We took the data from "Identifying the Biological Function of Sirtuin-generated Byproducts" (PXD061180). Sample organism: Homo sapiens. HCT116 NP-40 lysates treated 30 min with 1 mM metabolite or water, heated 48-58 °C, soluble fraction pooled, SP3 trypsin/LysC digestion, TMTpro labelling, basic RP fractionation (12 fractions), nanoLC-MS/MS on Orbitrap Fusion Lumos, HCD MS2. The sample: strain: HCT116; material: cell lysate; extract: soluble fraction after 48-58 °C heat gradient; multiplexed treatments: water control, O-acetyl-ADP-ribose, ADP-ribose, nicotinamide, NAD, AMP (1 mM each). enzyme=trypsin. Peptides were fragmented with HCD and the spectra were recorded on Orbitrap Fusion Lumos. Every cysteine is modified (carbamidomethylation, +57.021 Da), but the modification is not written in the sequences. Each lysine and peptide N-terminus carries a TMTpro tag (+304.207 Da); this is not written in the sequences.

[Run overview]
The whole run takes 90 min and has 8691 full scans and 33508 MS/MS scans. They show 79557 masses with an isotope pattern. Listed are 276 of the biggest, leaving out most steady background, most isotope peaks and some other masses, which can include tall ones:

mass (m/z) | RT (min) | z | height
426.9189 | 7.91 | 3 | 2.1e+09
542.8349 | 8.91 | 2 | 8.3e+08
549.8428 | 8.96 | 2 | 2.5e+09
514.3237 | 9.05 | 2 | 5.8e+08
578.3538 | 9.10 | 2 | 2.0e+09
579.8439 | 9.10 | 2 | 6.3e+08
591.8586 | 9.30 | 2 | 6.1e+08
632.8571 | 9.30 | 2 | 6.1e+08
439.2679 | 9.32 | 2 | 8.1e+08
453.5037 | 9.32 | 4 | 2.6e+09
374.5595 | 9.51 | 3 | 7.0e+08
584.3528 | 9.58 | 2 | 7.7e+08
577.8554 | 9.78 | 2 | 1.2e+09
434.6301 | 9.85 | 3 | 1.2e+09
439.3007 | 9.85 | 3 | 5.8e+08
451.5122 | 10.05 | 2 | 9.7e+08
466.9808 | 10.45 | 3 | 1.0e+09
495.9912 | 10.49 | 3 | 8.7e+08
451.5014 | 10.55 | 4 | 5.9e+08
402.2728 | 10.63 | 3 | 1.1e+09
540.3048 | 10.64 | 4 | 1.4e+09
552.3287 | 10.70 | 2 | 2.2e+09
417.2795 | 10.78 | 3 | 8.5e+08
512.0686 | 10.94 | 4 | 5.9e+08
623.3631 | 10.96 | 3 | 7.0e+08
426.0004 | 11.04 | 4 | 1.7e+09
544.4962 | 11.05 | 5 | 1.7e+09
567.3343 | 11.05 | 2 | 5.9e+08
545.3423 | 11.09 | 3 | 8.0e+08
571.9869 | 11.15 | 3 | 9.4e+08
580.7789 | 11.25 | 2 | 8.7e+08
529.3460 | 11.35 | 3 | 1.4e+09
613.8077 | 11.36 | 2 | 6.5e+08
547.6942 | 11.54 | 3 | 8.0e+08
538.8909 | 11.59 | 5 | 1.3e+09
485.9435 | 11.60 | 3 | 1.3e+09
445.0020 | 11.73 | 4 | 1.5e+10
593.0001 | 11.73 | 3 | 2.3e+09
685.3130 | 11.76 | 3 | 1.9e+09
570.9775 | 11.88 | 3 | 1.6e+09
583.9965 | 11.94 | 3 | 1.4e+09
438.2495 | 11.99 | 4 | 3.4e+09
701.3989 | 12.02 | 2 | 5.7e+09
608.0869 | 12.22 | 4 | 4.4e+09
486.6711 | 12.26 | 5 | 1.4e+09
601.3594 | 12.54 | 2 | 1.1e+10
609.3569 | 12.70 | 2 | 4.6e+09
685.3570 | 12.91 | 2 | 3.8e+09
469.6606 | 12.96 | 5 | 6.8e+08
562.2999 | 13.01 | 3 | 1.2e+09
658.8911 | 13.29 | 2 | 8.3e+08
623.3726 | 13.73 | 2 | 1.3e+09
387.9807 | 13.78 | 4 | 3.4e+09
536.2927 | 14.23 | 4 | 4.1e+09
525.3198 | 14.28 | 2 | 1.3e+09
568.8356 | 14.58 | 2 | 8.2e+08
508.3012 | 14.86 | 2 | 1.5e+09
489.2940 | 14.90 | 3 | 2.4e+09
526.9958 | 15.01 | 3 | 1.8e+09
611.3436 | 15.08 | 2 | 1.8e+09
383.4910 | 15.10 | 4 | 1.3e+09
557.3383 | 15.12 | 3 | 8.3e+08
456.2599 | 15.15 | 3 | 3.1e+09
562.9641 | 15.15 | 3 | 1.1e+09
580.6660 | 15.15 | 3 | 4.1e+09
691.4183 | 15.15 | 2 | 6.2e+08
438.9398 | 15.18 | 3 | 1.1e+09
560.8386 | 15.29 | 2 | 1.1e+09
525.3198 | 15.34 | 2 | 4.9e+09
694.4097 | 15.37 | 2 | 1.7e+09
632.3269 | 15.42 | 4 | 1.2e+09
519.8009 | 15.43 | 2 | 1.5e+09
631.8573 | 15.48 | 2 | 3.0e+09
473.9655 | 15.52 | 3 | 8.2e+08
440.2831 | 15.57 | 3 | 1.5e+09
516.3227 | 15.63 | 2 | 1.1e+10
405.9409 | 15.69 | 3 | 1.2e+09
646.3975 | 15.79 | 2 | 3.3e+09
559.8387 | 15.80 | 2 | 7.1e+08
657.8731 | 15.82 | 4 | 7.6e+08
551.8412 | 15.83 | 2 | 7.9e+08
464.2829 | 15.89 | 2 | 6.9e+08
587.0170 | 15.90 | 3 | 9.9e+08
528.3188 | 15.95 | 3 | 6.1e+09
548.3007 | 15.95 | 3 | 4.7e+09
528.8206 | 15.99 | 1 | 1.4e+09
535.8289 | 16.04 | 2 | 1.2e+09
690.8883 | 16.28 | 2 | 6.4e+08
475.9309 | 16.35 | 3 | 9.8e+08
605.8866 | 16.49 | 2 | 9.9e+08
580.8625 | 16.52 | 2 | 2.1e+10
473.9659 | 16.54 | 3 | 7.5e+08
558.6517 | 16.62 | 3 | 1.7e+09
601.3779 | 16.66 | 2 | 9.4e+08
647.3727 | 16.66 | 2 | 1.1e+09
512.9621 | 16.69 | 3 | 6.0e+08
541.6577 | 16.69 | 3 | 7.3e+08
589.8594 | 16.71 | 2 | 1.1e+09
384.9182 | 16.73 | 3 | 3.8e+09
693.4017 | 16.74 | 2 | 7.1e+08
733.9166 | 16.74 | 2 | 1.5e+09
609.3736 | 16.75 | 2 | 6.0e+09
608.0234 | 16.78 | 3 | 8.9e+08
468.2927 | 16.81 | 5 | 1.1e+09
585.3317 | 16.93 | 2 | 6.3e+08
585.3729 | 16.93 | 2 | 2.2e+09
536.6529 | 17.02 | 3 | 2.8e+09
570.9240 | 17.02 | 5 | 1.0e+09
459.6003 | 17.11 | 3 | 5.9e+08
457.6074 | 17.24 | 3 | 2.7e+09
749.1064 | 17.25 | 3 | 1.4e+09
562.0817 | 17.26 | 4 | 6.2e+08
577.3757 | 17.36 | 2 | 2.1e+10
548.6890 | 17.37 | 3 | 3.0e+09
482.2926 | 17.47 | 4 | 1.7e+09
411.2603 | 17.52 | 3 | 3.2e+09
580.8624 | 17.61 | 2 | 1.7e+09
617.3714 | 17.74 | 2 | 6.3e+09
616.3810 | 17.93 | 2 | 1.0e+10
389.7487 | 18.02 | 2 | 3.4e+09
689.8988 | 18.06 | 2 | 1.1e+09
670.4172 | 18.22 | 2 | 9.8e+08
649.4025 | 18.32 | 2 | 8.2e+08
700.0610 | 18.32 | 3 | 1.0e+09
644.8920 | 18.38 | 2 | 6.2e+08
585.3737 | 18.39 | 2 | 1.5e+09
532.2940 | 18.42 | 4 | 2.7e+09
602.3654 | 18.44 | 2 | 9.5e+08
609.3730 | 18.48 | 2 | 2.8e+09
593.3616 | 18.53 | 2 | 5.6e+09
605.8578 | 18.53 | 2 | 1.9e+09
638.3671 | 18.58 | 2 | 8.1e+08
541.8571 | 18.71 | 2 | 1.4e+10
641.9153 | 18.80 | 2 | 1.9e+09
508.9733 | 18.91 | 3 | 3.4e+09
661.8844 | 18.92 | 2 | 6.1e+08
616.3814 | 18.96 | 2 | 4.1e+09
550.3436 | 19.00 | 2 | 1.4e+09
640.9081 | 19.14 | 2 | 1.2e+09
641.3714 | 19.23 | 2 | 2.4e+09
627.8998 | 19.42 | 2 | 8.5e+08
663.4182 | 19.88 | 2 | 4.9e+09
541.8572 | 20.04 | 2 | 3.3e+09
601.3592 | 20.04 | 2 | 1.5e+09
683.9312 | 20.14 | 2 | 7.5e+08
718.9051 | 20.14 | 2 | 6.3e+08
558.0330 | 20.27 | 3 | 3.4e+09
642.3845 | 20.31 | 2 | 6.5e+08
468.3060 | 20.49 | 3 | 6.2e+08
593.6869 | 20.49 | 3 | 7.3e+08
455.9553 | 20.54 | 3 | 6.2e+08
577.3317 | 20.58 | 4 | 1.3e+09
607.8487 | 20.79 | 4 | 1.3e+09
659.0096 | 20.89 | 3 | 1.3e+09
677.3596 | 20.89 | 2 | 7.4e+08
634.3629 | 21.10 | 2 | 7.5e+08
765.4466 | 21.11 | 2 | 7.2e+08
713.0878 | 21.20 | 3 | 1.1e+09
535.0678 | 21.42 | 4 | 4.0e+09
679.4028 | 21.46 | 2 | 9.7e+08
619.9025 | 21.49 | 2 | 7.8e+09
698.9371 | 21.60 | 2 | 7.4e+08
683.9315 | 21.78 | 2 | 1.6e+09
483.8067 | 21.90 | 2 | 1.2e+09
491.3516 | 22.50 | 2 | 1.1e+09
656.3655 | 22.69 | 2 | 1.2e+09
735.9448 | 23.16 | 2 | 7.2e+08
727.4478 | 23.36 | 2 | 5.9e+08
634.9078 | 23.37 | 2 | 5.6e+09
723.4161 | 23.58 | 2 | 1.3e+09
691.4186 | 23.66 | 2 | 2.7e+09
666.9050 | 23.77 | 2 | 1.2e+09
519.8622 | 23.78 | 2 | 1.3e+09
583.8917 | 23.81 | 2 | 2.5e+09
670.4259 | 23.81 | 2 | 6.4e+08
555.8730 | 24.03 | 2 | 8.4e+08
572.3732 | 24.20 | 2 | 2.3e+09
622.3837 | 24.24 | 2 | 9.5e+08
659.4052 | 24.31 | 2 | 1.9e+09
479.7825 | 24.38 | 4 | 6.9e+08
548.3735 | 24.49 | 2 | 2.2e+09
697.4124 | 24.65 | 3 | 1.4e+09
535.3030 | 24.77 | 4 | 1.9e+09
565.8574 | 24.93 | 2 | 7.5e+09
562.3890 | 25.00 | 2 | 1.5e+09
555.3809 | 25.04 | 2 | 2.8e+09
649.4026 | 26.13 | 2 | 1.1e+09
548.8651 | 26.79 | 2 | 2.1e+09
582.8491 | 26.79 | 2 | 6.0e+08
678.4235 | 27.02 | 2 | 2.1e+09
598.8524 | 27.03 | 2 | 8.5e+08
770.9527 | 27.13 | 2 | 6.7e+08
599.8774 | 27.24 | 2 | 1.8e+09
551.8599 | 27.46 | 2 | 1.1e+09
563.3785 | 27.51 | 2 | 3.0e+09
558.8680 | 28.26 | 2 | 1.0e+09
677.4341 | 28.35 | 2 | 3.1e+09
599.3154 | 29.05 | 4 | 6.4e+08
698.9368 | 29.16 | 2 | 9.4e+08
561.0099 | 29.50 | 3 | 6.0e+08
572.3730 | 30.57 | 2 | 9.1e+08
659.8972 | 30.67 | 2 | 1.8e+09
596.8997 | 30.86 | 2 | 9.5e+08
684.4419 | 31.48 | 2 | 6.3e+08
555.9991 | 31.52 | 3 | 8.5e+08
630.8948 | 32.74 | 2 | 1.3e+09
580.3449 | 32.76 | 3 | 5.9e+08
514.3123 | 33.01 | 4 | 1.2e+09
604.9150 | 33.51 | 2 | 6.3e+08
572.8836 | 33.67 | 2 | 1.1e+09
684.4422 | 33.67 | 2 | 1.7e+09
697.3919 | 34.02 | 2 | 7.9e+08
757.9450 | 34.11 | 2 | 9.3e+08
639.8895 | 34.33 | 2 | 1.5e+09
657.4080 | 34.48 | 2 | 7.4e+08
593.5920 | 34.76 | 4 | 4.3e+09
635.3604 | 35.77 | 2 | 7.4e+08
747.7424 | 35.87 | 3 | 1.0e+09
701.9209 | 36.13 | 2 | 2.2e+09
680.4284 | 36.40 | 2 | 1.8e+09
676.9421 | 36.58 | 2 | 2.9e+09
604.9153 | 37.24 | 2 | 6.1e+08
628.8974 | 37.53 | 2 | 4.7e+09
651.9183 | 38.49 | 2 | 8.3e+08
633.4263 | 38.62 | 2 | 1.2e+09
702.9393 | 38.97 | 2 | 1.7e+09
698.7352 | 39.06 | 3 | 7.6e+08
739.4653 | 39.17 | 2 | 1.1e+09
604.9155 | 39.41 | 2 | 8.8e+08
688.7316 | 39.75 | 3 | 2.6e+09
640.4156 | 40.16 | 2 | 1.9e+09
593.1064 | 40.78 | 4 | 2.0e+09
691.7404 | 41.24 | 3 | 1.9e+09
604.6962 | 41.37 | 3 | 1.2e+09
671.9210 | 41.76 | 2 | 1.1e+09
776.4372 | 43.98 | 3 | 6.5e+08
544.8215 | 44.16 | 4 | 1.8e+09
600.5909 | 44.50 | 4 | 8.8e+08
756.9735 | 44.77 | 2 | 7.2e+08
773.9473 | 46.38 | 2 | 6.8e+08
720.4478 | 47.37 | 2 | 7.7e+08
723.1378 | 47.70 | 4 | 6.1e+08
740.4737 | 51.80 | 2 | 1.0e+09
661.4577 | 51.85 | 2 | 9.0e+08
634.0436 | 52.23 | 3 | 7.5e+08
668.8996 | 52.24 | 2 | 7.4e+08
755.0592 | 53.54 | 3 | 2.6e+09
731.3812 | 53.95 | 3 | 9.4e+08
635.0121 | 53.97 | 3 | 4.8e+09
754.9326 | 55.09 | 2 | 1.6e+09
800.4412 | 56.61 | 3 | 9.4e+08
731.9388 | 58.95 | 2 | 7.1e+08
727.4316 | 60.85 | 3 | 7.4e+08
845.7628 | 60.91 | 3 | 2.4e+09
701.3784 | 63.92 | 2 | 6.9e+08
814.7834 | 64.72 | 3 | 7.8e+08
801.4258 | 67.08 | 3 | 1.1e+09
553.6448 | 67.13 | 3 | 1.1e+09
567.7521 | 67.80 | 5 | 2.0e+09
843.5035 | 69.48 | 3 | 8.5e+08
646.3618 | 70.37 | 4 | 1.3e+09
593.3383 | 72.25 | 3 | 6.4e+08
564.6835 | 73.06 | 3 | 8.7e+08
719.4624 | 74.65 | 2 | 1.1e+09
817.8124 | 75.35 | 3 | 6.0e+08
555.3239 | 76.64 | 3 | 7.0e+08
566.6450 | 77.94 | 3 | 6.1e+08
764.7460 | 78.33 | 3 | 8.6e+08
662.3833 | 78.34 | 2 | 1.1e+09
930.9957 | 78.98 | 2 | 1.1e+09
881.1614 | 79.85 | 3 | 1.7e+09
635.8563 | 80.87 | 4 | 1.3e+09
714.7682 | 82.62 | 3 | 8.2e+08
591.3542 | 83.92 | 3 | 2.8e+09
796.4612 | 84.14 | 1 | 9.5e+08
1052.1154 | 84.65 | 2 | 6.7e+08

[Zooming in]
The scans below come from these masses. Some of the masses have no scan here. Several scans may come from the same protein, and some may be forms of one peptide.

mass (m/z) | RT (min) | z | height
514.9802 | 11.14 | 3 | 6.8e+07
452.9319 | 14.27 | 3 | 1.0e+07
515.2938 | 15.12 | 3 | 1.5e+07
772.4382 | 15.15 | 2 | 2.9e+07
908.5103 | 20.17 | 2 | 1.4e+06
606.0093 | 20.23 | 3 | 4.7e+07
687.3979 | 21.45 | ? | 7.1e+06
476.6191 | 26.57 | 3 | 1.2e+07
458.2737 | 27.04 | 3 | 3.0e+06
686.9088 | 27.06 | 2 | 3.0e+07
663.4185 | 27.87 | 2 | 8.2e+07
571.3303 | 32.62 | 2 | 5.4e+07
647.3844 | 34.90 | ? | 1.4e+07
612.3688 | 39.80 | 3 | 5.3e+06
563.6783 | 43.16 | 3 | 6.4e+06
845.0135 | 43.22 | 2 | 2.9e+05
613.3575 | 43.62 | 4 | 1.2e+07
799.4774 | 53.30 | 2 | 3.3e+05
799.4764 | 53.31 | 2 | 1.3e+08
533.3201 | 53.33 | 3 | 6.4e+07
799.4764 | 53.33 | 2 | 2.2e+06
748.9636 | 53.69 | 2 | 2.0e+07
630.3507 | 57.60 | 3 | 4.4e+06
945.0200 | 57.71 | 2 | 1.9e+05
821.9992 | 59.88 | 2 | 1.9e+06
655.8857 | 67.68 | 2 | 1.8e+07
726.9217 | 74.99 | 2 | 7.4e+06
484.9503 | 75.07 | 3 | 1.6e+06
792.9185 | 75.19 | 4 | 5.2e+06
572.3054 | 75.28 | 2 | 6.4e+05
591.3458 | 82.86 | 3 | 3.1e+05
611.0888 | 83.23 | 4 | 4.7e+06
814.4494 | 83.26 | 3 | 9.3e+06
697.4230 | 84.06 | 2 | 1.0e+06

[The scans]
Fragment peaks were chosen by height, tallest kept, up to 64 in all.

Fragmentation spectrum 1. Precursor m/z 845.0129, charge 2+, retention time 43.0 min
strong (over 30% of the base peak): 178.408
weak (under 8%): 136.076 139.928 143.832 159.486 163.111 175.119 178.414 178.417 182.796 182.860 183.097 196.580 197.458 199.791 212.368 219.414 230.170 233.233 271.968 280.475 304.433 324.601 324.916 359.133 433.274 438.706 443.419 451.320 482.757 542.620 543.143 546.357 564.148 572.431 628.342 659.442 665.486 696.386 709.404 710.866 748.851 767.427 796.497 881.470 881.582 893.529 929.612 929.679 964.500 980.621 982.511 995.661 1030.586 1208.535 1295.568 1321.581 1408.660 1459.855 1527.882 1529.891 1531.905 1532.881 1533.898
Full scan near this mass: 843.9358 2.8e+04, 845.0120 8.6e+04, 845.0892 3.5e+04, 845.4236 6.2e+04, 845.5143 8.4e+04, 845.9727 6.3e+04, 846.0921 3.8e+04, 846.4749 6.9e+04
Interpreted peaks: 451.320 y1, 709.404 y3, 893.529 y5, 1030.586 y6, 433.274 b1, 546.357 b2, 659.442 b3, 796.497 b4, 980.621 b6
Assignment: QLLHLAEEK (confidence 90%)
Protein: Vigilin (HDLBP, Q00341)

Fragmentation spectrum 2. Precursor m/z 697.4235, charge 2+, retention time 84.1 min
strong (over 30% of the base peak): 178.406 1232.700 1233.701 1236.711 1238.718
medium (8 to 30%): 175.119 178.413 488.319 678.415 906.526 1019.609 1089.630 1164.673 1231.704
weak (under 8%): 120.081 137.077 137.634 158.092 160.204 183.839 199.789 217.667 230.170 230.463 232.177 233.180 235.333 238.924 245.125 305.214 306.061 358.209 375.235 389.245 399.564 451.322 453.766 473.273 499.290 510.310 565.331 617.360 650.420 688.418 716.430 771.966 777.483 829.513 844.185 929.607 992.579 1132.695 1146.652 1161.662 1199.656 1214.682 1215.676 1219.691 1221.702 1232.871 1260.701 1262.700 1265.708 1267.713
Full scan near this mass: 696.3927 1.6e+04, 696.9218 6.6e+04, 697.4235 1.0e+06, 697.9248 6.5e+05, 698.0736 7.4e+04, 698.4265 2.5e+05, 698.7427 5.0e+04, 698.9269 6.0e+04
Interpreted peaks: 175.119 y1, 375.235 y3, 488.319 y4, 617.360 y5, 716.430 y6, 829.513 y7, 992.579 y8, 565.331 b2, 678.415 b3, 777.483 b4, 906.526 b5, 1019.609 b6, 1132.695 b7, 158.092 y1-NH3, 245.125 y2-NH3, 358.209 y3-NH3, 650.420 a3, 688.418 precursor-H2O++, 305.214 cleaved tag
Assignment: PYLVELLSR (confidence 99%)
Protein: Capping protein-inhibiting regulator of actin dynamics (CRACD, Q6ZU35)

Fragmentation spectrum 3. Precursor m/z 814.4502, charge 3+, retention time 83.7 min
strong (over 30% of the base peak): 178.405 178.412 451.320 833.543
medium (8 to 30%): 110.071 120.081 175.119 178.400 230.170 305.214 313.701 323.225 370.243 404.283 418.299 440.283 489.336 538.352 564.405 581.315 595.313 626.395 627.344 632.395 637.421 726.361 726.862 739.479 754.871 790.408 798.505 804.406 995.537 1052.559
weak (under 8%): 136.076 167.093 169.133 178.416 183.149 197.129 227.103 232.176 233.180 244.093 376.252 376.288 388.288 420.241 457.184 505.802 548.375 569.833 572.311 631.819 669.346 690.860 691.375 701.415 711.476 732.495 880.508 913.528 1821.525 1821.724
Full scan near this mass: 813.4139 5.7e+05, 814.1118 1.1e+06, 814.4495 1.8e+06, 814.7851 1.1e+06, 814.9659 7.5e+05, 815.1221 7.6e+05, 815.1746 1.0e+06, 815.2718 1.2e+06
Interpreted peaks: 451.320 y1, 564.405 y2, 711.476 y3, 798.505 y4, 913.528 y5, 418.299 b1, 489.336 b2, 626.395 b3, 313.701 b3++, 739.479 b4, 370.243 b4++, 505.802 b7++, 569.833 b8++, 627.344 b9++, 691.375 b10++, 110.071 H immonium, 120.081 F immonium, 305.214 cleaved tag
Assignment: LAHLVGDQDQFDSFLK (confidence 99%)
Protein: Aminopeptidase B (RNPEP, Q9H4A4)

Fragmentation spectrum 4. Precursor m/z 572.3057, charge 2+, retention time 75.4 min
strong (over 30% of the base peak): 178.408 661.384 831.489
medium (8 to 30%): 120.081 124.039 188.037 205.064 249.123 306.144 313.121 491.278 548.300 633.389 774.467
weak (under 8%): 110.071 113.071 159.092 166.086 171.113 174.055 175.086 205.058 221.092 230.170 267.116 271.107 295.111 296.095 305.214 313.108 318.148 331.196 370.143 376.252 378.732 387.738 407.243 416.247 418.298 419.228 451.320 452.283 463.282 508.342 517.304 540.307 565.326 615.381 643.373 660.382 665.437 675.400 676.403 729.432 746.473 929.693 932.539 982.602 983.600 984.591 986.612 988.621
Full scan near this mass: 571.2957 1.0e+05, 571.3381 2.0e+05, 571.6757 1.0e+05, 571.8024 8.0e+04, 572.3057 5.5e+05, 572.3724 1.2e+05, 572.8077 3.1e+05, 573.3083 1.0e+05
Interpreted peaks: 166.086 y1, 313.121 y2, 370.143 y3, 376.252 b1, 491.278 b2, 548.300 b3, 661.384 b4, 774.467 b5, 831.489 b6, 249.123 y2-CH4SO, 295.111 y2-H2O, 306.144 y3-CH4SO, 419.228 y4-CH4SO, 643.373 b4-H2O, 463.282 a2, 633.389 a4, 746.473 a5, 540.307 precursor-CH4SO++, 171.113 internal GL, 205.064 internal GM[Oxidation], 318.148 internal LGM[Oxidation], 120.081 F immonium, 305.214 cleaved tag
Assignment: ADGLLGM[Oxidation]F (confidence 99%)
Protein: ER membrane protein complex subunit 1 (EMC1, Q8N766)

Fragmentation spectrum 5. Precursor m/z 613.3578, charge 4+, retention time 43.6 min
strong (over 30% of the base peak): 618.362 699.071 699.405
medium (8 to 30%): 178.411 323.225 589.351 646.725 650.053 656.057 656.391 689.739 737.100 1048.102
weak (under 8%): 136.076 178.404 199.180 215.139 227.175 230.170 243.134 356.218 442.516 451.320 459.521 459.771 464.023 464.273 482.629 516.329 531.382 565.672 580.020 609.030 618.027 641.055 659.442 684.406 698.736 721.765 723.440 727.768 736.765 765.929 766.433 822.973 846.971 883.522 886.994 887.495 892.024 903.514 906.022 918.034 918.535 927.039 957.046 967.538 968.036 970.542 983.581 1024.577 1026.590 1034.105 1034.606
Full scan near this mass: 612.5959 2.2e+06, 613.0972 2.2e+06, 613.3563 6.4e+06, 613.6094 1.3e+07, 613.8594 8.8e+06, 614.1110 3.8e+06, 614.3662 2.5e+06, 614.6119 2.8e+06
Interpreted peaks: no ion series assigned
Assignment: unknown

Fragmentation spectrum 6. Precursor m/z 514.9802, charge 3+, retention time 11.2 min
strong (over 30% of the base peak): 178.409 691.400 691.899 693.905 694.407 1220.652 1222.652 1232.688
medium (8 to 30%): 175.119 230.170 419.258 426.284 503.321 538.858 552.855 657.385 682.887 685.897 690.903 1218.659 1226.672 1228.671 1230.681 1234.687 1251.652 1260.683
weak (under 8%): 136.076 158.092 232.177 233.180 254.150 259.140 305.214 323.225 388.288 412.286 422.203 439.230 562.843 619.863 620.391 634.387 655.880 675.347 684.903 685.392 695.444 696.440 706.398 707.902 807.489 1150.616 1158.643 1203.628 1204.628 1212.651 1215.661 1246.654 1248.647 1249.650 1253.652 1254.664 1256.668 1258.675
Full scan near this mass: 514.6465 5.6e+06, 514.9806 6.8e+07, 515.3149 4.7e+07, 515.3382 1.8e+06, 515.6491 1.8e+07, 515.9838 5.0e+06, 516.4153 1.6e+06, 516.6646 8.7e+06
Interpreted peaks: 175.119 y1, 439.230 y3, 562.843 y7++, 419.258 b1, 426.284 b2++, 503.321 b4++, 552.855 b5++, 634.387 b6++, 158.092 y1-NH3, 259.140 y2-NH3, 422.203 y3-NH3, 675.347 y6-NH3, 136.076 Y immonium, 305.214 cleaved tag
Assignment: NKPGVYTR (confidence 90%)
Protein: Suppressor of tumorigenicity 14 protein (ST14, Q9Y5Y6) (or a close relative)

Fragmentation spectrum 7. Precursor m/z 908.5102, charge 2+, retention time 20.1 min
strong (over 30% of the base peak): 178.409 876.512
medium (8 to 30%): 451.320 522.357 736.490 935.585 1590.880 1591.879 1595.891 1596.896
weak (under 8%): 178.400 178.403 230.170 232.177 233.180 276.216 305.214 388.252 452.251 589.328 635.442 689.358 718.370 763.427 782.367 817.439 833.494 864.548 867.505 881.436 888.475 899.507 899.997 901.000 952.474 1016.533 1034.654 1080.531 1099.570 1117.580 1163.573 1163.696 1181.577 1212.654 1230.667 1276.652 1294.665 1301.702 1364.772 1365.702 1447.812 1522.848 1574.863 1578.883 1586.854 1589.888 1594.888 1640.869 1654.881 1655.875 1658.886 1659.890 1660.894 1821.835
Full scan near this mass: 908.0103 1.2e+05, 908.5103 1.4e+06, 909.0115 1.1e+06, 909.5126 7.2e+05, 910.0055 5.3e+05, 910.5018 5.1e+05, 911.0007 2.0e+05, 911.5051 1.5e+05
Interpreted peaks: 451.320 y1, 522.357 y2, 635.442 y3, 736.490 y4, 864.548 y5, 935.585 y6, 1034.654 y7, 1163.696 y8, 1364.772 y11, 452.251 b1, 782.367 b5, 881.436 b6, 952.474 b7, 1080.531 b8, 1181.577 b9, 1294.665 b10, 1365.702 b11, 589.328 b4-CH4SO, 718.370 b5-CH4SO, 817.439 b6-CH4SO, 888.475 b7-CH4SO, 1016.533 b8-CH4SO, 1117.580 b9-CH4SO, 1163.573 b9-H2O, 1230.667 b10-CH4SO, 1276.652 b10-H2O, 1301.702 b11-CH4SO, 876.512 precursor-CH4SO++, 899.507 precursor-H2O++, 899.997 precursor-NH3++, 305.214 cleaved tag
Assignment: M[Oxidation]GGSEVAQTLAK (confidence 99%)
Protein: Aminopeptidase B (RNPEP, Q9H4A4)

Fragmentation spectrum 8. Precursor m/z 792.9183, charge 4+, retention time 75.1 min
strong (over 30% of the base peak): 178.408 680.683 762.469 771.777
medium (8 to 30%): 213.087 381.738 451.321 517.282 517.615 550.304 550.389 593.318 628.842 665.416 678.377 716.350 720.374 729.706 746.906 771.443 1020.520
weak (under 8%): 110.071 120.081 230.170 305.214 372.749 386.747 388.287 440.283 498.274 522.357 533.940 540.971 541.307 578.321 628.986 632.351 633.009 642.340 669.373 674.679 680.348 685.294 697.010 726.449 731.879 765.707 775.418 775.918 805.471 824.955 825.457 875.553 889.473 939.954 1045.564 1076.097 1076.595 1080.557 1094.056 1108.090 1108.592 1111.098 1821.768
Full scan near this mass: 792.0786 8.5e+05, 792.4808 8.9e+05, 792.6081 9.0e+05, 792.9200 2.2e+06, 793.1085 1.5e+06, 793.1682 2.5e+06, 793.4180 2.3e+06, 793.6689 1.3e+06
Interpreted peaks: no ion series assigned
Assignment: no peptide assigned

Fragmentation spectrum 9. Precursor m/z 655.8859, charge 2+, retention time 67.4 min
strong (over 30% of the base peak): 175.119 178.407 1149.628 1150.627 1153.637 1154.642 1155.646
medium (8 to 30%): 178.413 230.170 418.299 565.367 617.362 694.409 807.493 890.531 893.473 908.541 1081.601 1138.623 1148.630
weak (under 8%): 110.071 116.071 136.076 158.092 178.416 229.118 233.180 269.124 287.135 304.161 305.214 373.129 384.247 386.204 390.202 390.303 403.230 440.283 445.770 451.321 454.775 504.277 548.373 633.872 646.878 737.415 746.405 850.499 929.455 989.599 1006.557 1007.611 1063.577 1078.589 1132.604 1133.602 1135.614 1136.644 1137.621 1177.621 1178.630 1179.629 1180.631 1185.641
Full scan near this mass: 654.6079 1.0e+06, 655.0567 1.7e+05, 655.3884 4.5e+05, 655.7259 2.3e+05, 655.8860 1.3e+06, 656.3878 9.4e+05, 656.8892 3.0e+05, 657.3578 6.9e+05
Interpreted peaks: 175.119 y1, 304.161 y2, 403.230 y3, 504.277 y4, 617.362 y5, 746.405 y6, 893.473 y7, 418.299 b1, 565.367 b2, 694.409 b3, 807.493 b4, 908.541 b5, 1007.611 b6, 1136.644 b7, 158.092 y1-NH3, 287.135 y2-NH3, 386.204 y3-NH3, 890.531 b5-H2O, 989.599 b6-H2O, 390.303 a1, 646.878 precursor-H2O++, 390.202 internal FEL, 305.214 cleaved tag
Assignment: LFELTVER (confidence 99%)
Protein: VIP36-like protein (LMAN2L, Q9H0V9)

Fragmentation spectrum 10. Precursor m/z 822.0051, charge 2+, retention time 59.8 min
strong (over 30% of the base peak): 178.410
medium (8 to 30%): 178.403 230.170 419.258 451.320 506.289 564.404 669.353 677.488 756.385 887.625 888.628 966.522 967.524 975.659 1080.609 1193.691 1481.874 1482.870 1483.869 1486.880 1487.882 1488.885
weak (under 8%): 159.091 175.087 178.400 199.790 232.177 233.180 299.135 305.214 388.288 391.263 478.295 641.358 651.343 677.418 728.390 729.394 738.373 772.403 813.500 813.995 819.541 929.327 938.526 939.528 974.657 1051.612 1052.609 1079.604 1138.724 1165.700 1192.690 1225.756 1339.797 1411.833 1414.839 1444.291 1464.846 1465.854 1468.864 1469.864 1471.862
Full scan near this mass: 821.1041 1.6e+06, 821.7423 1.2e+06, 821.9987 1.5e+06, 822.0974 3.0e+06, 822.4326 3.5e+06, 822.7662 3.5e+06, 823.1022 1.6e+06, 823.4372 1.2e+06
Interpreted peaks: 451.320 y1, 564.404 y2, 677.488 y3, 887.625 y5, 974.657 y6, 419.258 b1, 506.289 b2, 669.353 b3, 756.385 b4, 966.522 b6, 1079.604 b7, 1192.690 b8, 651.343 b3-H2O, 738.373 b4-H2O, 391.263 a1, 478.295 a2, 641.358 a3, 728.390 a4, 938.526 a6, 1051.612 a7, 305.214 cleaved tag, 939.528 a6 iso1
Assignment: NSYSPLLLK (confidence 99%)
Protein: NPC intracellular cholesterol transporter 1 (NPC1, O15118)

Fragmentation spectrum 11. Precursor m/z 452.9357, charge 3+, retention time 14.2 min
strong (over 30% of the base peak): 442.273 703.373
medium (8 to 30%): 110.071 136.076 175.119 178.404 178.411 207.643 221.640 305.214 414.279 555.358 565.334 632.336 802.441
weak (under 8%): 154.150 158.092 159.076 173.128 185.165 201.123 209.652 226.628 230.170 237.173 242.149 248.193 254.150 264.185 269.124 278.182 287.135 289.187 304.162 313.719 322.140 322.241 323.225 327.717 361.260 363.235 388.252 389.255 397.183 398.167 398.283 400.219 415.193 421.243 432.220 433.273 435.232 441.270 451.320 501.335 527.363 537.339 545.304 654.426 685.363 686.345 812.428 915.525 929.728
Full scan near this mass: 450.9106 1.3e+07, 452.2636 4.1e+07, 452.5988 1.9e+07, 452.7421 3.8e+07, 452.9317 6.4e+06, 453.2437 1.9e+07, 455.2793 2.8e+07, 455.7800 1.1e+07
Interpreted peaks: 175.119 y1, 304.162 y2, 432.220 y3, 545.304 y4, 632.336 y5, 703.373 y6, 802.441 y7, 915.525 y8, 442.273 b1, 221.640 b1++, 555.358 b2, 278.182 b2++, 654.426 b3, 327.717 b3++, 363.235 b4++, 158.092 y1-NH3, 287.135 y2-NH3, 415.193 y3-NH3, 685.363 y6-H2O, 686.345 y6-NH3, 414.279 a1, 527.363 a2, 159.076 internal AS, 173.128 internal SL-CO, 201.123 internal SL, 242.149 internal LQ, 400.219 internal ASLQ, 110.071 H immonium, 305.214 cleaved tag
Assignment: HIVASLQER (confidence 99%)
Protein: Palmitoyltransferase ZDHHC5 (ZDHHC5, Q9C0B5)

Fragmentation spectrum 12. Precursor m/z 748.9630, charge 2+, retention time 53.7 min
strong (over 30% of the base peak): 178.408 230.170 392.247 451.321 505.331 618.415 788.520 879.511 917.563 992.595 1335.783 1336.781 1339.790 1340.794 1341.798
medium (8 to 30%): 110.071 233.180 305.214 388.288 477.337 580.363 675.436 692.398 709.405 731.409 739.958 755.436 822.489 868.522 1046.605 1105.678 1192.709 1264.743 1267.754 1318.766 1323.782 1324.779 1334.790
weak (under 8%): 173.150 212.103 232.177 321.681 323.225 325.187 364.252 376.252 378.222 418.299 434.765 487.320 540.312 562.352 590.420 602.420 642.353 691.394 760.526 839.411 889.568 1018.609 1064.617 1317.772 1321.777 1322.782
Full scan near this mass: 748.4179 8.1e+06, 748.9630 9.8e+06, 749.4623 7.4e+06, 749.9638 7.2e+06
Interpreted peaks: 451.321 y1, 580.363 y2, 709.405 y3, 822.489 y4, 879.511 y5, 992.595 y6, 1105.678 y7, 392.247 b1, 505.331 b2, 618.415 b3, 675.436 b4, 788.520 b5, 917.563 b6, 1046.605 b7, 562.352 y2-H2O, 691.394 y3-H2O, 487.320 b2-H2O, 364.252 a1, 477.337 a2, 590.420 a3, 760.526 a5, 889.568 a6, 1018.609 a7, 739.958 precursor-H2O++, 305.214 cleaved tag
Assignment: SLLGLEEK (confidence 99%)
Protein: Capping protein-inhibiting regulator of actin dynamics (CRACD, Q6ZU35)

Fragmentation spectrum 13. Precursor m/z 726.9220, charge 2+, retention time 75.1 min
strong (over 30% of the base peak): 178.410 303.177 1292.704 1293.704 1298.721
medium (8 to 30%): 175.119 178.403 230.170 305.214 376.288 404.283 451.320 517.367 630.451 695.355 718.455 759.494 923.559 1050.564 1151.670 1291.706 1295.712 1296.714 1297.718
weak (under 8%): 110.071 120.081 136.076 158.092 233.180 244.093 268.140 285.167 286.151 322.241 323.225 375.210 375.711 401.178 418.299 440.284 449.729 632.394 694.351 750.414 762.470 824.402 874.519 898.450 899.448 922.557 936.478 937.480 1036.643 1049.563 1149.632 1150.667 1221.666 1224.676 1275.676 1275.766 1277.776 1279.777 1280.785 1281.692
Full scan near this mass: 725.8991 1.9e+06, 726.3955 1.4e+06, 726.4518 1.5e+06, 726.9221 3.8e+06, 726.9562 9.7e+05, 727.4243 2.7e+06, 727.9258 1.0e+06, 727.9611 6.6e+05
Interpreted peaks: 175.119 y1, 303.177 y2, 694.351 y5, 936.478 y7, 1049.563 y8, 404.283 b1, 517.367 b2, 630.451 b3, 759.494 b4, 922.557 b5, 1150.667 b7, 158.092 y1-NH3, 285.167 y2-H2O, 286.151 y2-NH3, 401.178 y3-NH3, 376.288 a1, 136.076 Y immonium, 305.214 cleaved tag
Assignment: VILEYLDQR (confidence 99%)
Protein: Choline transporter-like protein 2 (SLC44A2, Q8IWA5)

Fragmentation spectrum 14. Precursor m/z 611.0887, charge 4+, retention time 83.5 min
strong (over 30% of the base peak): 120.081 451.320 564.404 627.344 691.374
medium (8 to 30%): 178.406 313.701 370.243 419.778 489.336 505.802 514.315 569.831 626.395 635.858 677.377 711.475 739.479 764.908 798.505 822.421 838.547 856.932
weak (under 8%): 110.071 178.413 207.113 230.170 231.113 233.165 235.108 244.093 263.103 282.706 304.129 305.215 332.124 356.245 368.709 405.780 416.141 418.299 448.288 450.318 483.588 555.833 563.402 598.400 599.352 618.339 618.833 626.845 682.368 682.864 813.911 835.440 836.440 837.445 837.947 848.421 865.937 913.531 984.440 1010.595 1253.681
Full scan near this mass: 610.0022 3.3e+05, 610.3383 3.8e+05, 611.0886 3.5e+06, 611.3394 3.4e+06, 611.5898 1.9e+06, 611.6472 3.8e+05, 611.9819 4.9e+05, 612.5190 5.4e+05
Same neutral mass as scan 3, at another charge and at about the same time. The peaks in common include that scan's b8++, b9++, b10++, y1, y2, y3, y4 and y5.
Interpreted peaks: 451.320 y1, 564.404 y2, 282.706 y2++, 711.475 y3, 798.505 y4, 913.531 y5, 418.299 b1, 489.336 b2, 626.395 b3, 313.701 b3++, 739.479 b4, 370.243 b4++, 838.547 b5, 419.778 b5++, 448.288 b6++, 1010.595 b7, 505.802 b7++, 569.831 b8++, 1253.681 b9, 627.344 b9++, 691.374 b10++, 764.908 b11++, 822.421 b12++, 865.937 b13++, 618.339 b9-H2O++, 618.833 b9-NH3++, 682.368 b10-H2O++, 682.864 b10-NH3++, 813.911 b12-NH3++, 856.932 b13-H2O++, 598.400 a3, 207.113 internal SF-CO, 235.108 internal SF, 244.093 internal DQ, 263.103 internal FD, 416.141 internal GDQD, 110.071 H immonium, 120.081 F immonium, 305.215 cleaved tag
Assignment: LAHLVGDQDQFDSFLK (confidence 99%)
Protein: Aminopeptidase B (RNPEP, Q9H4A4)

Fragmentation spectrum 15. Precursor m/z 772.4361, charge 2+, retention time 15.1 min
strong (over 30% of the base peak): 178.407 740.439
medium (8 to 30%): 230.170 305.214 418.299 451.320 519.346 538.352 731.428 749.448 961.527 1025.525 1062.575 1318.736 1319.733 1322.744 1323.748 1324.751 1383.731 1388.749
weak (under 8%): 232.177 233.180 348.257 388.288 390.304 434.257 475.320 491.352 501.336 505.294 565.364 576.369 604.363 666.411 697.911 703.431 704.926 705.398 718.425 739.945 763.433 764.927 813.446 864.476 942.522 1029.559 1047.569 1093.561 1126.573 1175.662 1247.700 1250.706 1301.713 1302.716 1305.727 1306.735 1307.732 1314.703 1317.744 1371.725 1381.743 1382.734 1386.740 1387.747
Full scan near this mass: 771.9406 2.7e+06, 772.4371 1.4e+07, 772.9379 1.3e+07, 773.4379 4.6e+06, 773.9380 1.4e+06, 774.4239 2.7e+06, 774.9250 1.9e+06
Interpreted peaks: 451.320 y1, 538.352 y2, 666.411 y3, 813.446 y4, 1025.525 y6, 1126.573 y7, 418.299 b1, 519.346 b2, 731.428 b4, 1093.561 b7, 749.448 y4-CH4SO, 864.476 y5-CH4SO, 961.527 y6-CH4SO, 1062.575 y7-CH4SO, 501.336 b2-H2O, 942.522 b6-CH4SO, 1029.559 b7-CH4SO, 390.304 a1, 491.352 a2, 703.431 a4, 740.439 precursor-CH4SO++, 763.433 precursor-H2O++, 305.214 cleaved tag
Assignment: LTPDM[Oxidation]QSK (confidence 99%)
Protein: VIP36-like protein (LMAN2L, Q9H0V9)

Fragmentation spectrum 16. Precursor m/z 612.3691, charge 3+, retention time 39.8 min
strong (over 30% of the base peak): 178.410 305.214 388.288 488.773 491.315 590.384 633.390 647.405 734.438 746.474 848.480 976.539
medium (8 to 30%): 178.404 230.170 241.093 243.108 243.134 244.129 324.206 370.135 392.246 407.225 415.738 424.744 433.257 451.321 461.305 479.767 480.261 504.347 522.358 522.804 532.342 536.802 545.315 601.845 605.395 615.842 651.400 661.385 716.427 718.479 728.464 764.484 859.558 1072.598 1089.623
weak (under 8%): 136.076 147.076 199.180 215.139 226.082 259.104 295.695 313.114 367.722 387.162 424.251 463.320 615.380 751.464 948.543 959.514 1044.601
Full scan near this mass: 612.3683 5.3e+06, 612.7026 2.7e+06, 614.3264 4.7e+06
Interpreted peaks: 451.321 y1, 976.539 y6, 488.773 y6++, 1089.623 y7, 545.315 y7++, 491.315 b2, 590.384 b3, 746.474 b4, 859.558 b5, 959.514 y6-NH3, 479.767 y6-H2O++, 480.261 y6-NH3++, 1072.598 y7-NH3, 536.802 y7-NH3++, 728.464 b4-H2O, 463.320 a2, 305.214 cleaved tag
Assignment: VSVRIPPDSEK (confidence 55%)
Protein: Vigilin (HDLBP, Q00341), if the peptide is right

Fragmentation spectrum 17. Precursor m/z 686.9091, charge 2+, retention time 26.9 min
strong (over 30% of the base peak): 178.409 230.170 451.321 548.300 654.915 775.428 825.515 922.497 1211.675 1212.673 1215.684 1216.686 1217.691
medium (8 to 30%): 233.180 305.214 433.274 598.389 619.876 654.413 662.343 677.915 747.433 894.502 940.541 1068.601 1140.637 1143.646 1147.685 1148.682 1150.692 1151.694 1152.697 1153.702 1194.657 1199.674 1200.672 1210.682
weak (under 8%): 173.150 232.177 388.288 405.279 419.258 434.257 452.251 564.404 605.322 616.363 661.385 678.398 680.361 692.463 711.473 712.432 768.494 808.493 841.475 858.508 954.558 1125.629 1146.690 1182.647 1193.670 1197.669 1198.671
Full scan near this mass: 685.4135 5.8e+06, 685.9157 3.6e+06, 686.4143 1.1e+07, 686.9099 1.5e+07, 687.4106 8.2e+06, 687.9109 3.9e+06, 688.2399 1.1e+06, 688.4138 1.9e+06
Interpreted peaks: 451.321 y1, 598.389 y2, 711.473 y3, 768.494 y4, 825.515 y5, 940.541 y6, 433.274 b1, 548.300 b2, 605.322 b3, 662.343 b4, 775.428 b5, 922.497 b6, 808.493 y5-NH3, 405.279 a1, 747.433 a5, 894.502 a6, 678.398 precursor-NH3++, 305.214 cleaved tag
Assignment: QDGGLFK (confidence 99%)
Protein: Transcription factor 7-like 2 (TCF7L2, Q9NQB0)

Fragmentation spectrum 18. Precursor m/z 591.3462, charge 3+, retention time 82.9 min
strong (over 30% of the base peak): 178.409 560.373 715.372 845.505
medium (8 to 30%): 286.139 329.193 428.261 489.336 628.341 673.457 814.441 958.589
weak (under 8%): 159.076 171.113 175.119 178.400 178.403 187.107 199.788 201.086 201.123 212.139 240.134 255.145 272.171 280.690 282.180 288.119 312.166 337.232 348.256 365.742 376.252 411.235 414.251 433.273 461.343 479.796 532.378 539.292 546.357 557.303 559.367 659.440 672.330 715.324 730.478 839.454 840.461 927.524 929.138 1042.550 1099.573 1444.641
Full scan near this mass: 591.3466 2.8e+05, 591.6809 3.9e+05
Interpreted peaks: 175.119 y1, 272.171 y2, 329.193 y3, 428.261 y4, 557.303 y5, 628.341 y6, 715.372 y7, 814.441 y8, 927.524 y9, 1042.550 y10, 1099.573 y11, 376.252 b1, 489.336 b2, 560.373 b3, 673.457 b4, 730.478 b5, 845.505 b6, 958.589 b7, 255.145 y2-NH3, 312.166 y3-NH3, 411.235 y4-NH3, 539.292 y5-H2O, 348.256 a1, 461.343 a2, 532.378 a3, 159.076 internal SA, 171.113 internal IG, 187.107 internal VS, 201.086 internal AE, 286.139 internal IGD, 288.119 internal SAE
Assignment: ALAIGDLVSAEVGPR (confidence 99%)
Protein: Aminopeptidase B (RNPEP, Q9H4A4)

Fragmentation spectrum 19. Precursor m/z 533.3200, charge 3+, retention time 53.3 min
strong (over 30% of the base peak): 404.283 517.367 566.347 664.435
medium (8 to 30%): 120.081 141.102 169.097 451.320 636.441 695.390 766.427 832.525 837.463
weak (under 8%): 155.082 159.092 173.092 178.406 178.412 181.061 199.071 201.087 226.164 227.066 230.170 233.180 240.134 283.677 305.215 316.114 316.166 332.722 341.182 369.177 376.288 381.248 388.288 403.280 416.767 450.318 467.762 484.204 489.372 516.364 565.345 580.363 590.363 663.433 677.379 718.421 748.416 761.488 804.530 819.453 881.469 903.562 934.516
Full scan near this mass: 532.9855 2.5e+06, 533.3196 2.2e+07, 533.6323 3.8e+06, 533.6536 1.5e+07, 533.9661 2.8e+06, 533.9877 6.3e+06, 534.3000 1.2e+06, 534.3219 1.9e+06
Interpreted peaks: 451.320 y1, 226.164 y1++, 566.347 y2, 283.677 y2++, 695.390 y3, 766.427 y4, 837.463 y5, 934.516 y6, 467.762 y6++, 404.283 b1, 517.367 b2, 664.435 b3, 761.488 b4, 832.525 b5, 903.562 b6, 677.379 y3-H2O, 748.416 y4-H2O, 819.453 y5-H2O, 376.288 a1, 489.372 a2, 636.441 a3, 804.530 a5, 141.102 internal PA-CO, 169.097 internal PA, 173.092 internal AE-CO, 201.087 internal AE, 240.134 internal PAA, 316.114 internal AED, 316.166 internal FPA, 369.177 internal PAAE, 484.204 internal PAAED, 120.081 F immonium, 305.215 cleaved tag
Assignment: VIFPAAEDK (confidence 99%)
Protein: Vigilin (HDLBP, Q00341)

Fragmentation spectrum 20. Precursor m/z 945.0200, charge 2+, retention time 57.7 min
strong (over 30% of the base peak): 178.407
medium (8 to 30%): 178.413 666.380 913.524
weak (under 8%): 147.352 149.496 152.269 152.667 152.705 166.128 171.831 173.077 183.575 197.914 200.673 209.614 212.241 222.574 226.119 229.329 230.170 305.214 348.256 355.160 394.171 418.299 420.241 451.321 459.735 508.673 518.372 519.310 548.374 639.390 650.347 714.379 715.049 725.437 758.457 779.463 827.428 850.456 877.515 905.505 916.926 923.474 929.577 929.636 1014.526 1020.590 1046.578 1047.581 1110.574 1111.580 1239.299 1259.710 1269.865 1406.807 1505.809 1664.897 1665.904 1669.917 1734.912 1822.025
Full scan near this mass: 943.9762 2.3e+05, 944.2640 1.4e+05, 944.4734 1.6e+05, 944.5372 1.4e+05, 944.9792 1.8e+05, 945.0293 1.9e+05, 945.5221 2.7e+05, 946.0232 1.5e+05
Interpreted peaks: 451.321 y1, 827.428 y4, 1110.574 y7, 420.241 b1, 519.310 b2, 666.380 b3, 779.463 b4, 1046.578 y7-CH4SO, 305.214 cleaved tag
Assignment: DVFLPSVDNM[Oxidation]K (confidence 90%)
Protein: VIP36-like protein (LMAN2L, Q9H0V9)

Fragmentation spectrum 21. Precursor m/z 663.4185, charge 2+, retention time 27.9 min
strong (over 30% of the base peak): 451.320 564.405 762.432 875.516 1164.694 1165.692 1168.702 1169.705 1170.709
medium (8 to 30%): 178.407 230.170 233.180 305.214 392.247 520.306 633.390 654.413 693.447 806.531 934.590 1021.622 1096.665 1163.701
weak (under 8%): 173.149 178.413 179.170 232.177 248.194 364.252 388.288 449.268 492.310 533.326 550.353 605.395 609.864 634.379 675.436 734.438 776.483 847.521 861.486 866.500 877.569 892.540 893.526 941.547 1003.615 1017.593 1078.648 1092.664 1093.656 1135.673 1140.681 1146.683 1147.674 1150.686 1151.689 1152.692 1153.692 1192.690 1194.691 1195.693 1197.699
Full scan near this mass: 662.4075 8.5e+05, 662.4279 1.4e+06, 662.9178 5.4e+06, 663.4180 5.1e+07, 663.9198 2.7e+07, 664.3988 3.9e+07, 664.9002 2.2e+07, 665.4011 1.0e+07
Interpreted peaks: 451.320 y1, 564.405 y2, 693.447 y3, 806.531 y4, 877.569 y5, 934.590 y6, 392.247 b1, 449.268 b2, 520.306 b3, 633.390 b4, 762.432 b5, 875.516 b6, 675.436 y3-H2O, 364.252 a1, 492.310 a3, 605.395 a4, 734.438 a5, 847.521 a6, 654.413 precursor-H2O++, 305.214 cleaved tag
Assignment: SGAIEIK (confidence 70%)

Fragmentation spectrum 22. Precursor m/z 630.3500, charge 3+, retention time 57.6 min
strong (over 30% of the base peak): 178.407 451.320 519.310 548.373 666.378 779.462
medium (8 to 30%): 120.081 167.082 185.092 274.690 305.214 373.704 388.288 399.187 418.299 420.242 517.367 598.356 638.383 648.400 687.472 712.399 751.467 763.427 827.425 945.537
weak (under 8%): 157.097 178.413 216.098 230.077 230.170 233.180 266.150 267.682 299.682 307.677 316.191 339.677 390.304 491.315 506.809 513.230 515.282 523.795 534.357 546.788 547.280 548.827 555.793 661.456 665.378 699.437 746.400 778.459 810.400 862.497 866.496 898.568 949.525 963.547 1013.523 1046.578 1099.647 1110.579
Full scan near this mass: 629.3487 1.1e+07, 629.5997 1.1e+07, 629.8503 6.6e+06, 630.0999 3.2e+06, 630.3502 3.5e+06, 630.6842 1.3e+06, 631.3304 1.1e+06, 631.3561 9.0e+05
Same neutral mass as scan 20, in a different charge state and at about the same time. The peaks in common include scan 20's b1, b2, b3, b4, y1, y4 and y7.
Interpreted peaks: 451.320 y1, 598.356 y2, 299.682 y2++, 712.399 y3, 827.425 y4, 1013.523 y6, 1110.579 y7, 555.793 y7++, 420.242 b1, 519.310 b2, 666.378 b3, 779.462 b4, 963.547 b6, 534.357 y2-CH4SO, 267.682 y2-CH4SO++, 648.400 y3-CH4SO, 763.427 y4-CH4SO, 810.400 y4-NH3, 862.497 y5-CH4SO, 949.525 y6-CH4SO, 1046.578 y7-CH4SO, 523.795 y7-CH4SO++, 546.788 y7-H2O++, 547.280 y7-NH3++, 945.537 b6-H2O, 491.315 a2, 638.383 a3, 751.467 a4, 157.097 internal PS-CO, 167.082 internal PS-H2O, 185.092 internal PS, 230.077 internal DN, 399.187 internal PSVD, 513.230 internal PSVDN, 120.081 F immonium, 305.214 cleaved tag
Assignment: DVFLPSVDNM[Oxidation]K (confidence 99%)
Protein: VIP36-like protein (LMAN2L, Q9H0V9)

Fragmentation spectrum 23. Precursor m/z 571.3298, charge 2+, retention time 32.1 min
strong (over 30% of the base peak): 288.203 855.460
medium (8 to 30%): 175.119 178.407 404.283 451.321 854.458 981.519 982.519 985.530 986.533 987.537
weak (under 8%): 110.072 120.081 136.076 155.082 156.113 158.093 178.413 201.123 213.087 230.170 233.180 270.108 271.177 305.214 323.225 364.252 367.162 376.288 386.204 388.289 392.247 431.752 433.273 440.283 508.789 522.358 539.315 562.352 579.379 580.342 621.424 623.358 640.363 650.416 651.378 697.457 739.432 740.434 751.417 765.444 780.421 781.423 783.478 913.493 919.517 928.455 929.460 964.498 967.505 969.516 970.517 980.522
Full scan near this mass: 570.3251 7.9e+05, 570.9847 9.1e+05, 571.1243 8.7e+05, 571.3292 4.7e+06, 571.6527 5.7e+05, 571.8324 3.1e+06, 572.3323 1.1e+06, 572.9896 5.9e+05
Interpreted peaks: 175.119 y1, 288.203 y2, 392.247 b1, 539.315 b2, 640.363 b3, 739.432 b4, 854.458 b5, 158.093 y1-NH3, 271.177 y2-NH3, 386.204 y3-NH3, 364.252 a1, 120.081 F immonium, 305.214 cleaved tag
Assignment: SFTVDIR (confidence 85%)
Protein: Vigilin (HDLBP, Q00341)

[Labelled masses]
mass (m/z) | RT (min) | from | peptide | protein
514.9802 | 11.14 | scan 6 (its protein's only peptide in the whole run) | NKPGVYTR | ST14 (or a close relative) (rests on one peptide)
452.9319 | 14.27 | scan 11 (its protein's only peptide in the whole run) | HIVASLQER | ZDHHC5 (rests on one peptide)
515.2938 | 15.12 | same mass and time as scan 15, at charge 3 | LTPDM[Oxidation]QSK | LMAN2L
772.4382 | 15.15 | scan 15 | LTPDM[Oxidation]QSK | LMAN2L
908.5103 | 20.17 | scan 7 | M[Oxidation]GGSEVAQTLAK | RNPEP
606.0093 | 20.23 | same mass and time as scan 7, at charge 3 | M[Oxidation]GGSEVAQTLAK | RNPEP
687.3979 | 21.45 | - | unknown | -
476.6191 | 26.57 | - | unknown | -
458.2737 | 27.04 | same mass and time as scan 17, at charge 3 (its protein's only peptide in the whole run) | QDGGLFK | TCF7L2 (rests on one peptide)
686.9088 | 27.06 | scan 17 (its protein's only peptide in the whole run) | QDGGLFK | TCF7L2 (rests on one peptide)
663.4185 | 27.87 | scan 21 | SGAIEIK (uncertain) | -
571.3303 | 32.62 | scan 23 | SFTVDIR | HDLBP
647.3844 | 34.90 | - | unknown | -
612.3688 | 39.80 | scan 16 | VSVRIPPDSEK (uncertain) | HDLBP, if the peptide is right
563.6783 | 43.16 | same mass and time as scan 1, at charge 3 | QLLHLAEEK | HDLBP
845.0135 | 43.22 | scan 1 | QLLHLAEEK | HDLBP
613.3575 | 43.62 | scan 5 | unknown | -
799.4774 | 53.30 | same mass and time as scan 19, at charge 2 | VIFPAAEDK | HDLBP
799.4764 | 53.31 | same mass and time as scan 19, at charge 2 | VIFPAAEDK | HDLBP
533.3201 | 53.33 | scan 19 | VIFPAAEDK | HDLBP
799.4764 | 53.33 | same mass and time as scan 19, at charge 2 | VIFPAAEDK | HDLBP
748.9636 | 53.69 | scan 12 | SLLGLEEK | CRACD
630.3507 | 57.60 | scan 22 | DVFLPSVDNM[Oxidation]K | LMAN2L
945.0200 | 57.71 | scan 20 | DVFLPSVDNM[Oxidation]K | LMAN2L
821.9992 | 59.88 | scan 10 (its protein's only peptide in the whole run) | NSYSPLLLK | NPC1 (rests on one peptide)
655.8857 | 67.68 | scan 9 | LFELTVER | LMAN2L
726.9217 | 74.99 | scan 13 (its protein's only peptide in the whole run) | VILEYLDQR | SLC44A2 (rests on one peptide)
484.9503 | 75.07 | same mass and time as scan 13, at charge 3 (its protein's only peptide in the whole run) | VILEYLDQR | SLC44A2 (rests on one peptide)
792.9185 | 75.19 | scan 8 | unknown | -
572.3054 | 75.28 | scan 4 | ADGLLGM[Oxidation]F | EMC1
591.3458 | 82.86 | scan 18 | ALAIGDLVSAEVGPR | RNPEP
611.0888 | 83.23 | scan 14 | LAHLVGDQDQFDSFLK | RNPEP
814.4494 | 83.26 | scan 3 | LAHLVGDQDQFDSFLK | RNPEP
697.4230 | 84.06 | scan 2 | PYLVELLSR | CRACD

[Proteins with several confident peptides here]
- Scans 1, 19 and 23: 3 peptides of Vigilin (HDLBP, Q00341). These scans cover residues 715-723, 727-733 and 761-769 of its 1268 residues. Scan 16 may belong here too.
- Scans 2 and 12: 2 peptides of Capping protein-inhibiting regulator of actin dynamics (CRACD, Q6ZU35). These scans cover residues 620-627 and 983-991 of its 1233 residues.
- Scans 3, 7, 14 and 18: 3 peptides of Aminopeptidase B (RNPEP, Q9H4A4). These scans cover residues 232-246, 424-439 and 612-623 of its 650 residues.
- Scans 9, 15, 20 and 22: 3 peptides of VIP36-like protein (LMAN2L, Q9H0V9). These scans cover residues 87-94, 271-278 and 288-298 of its 348 residues.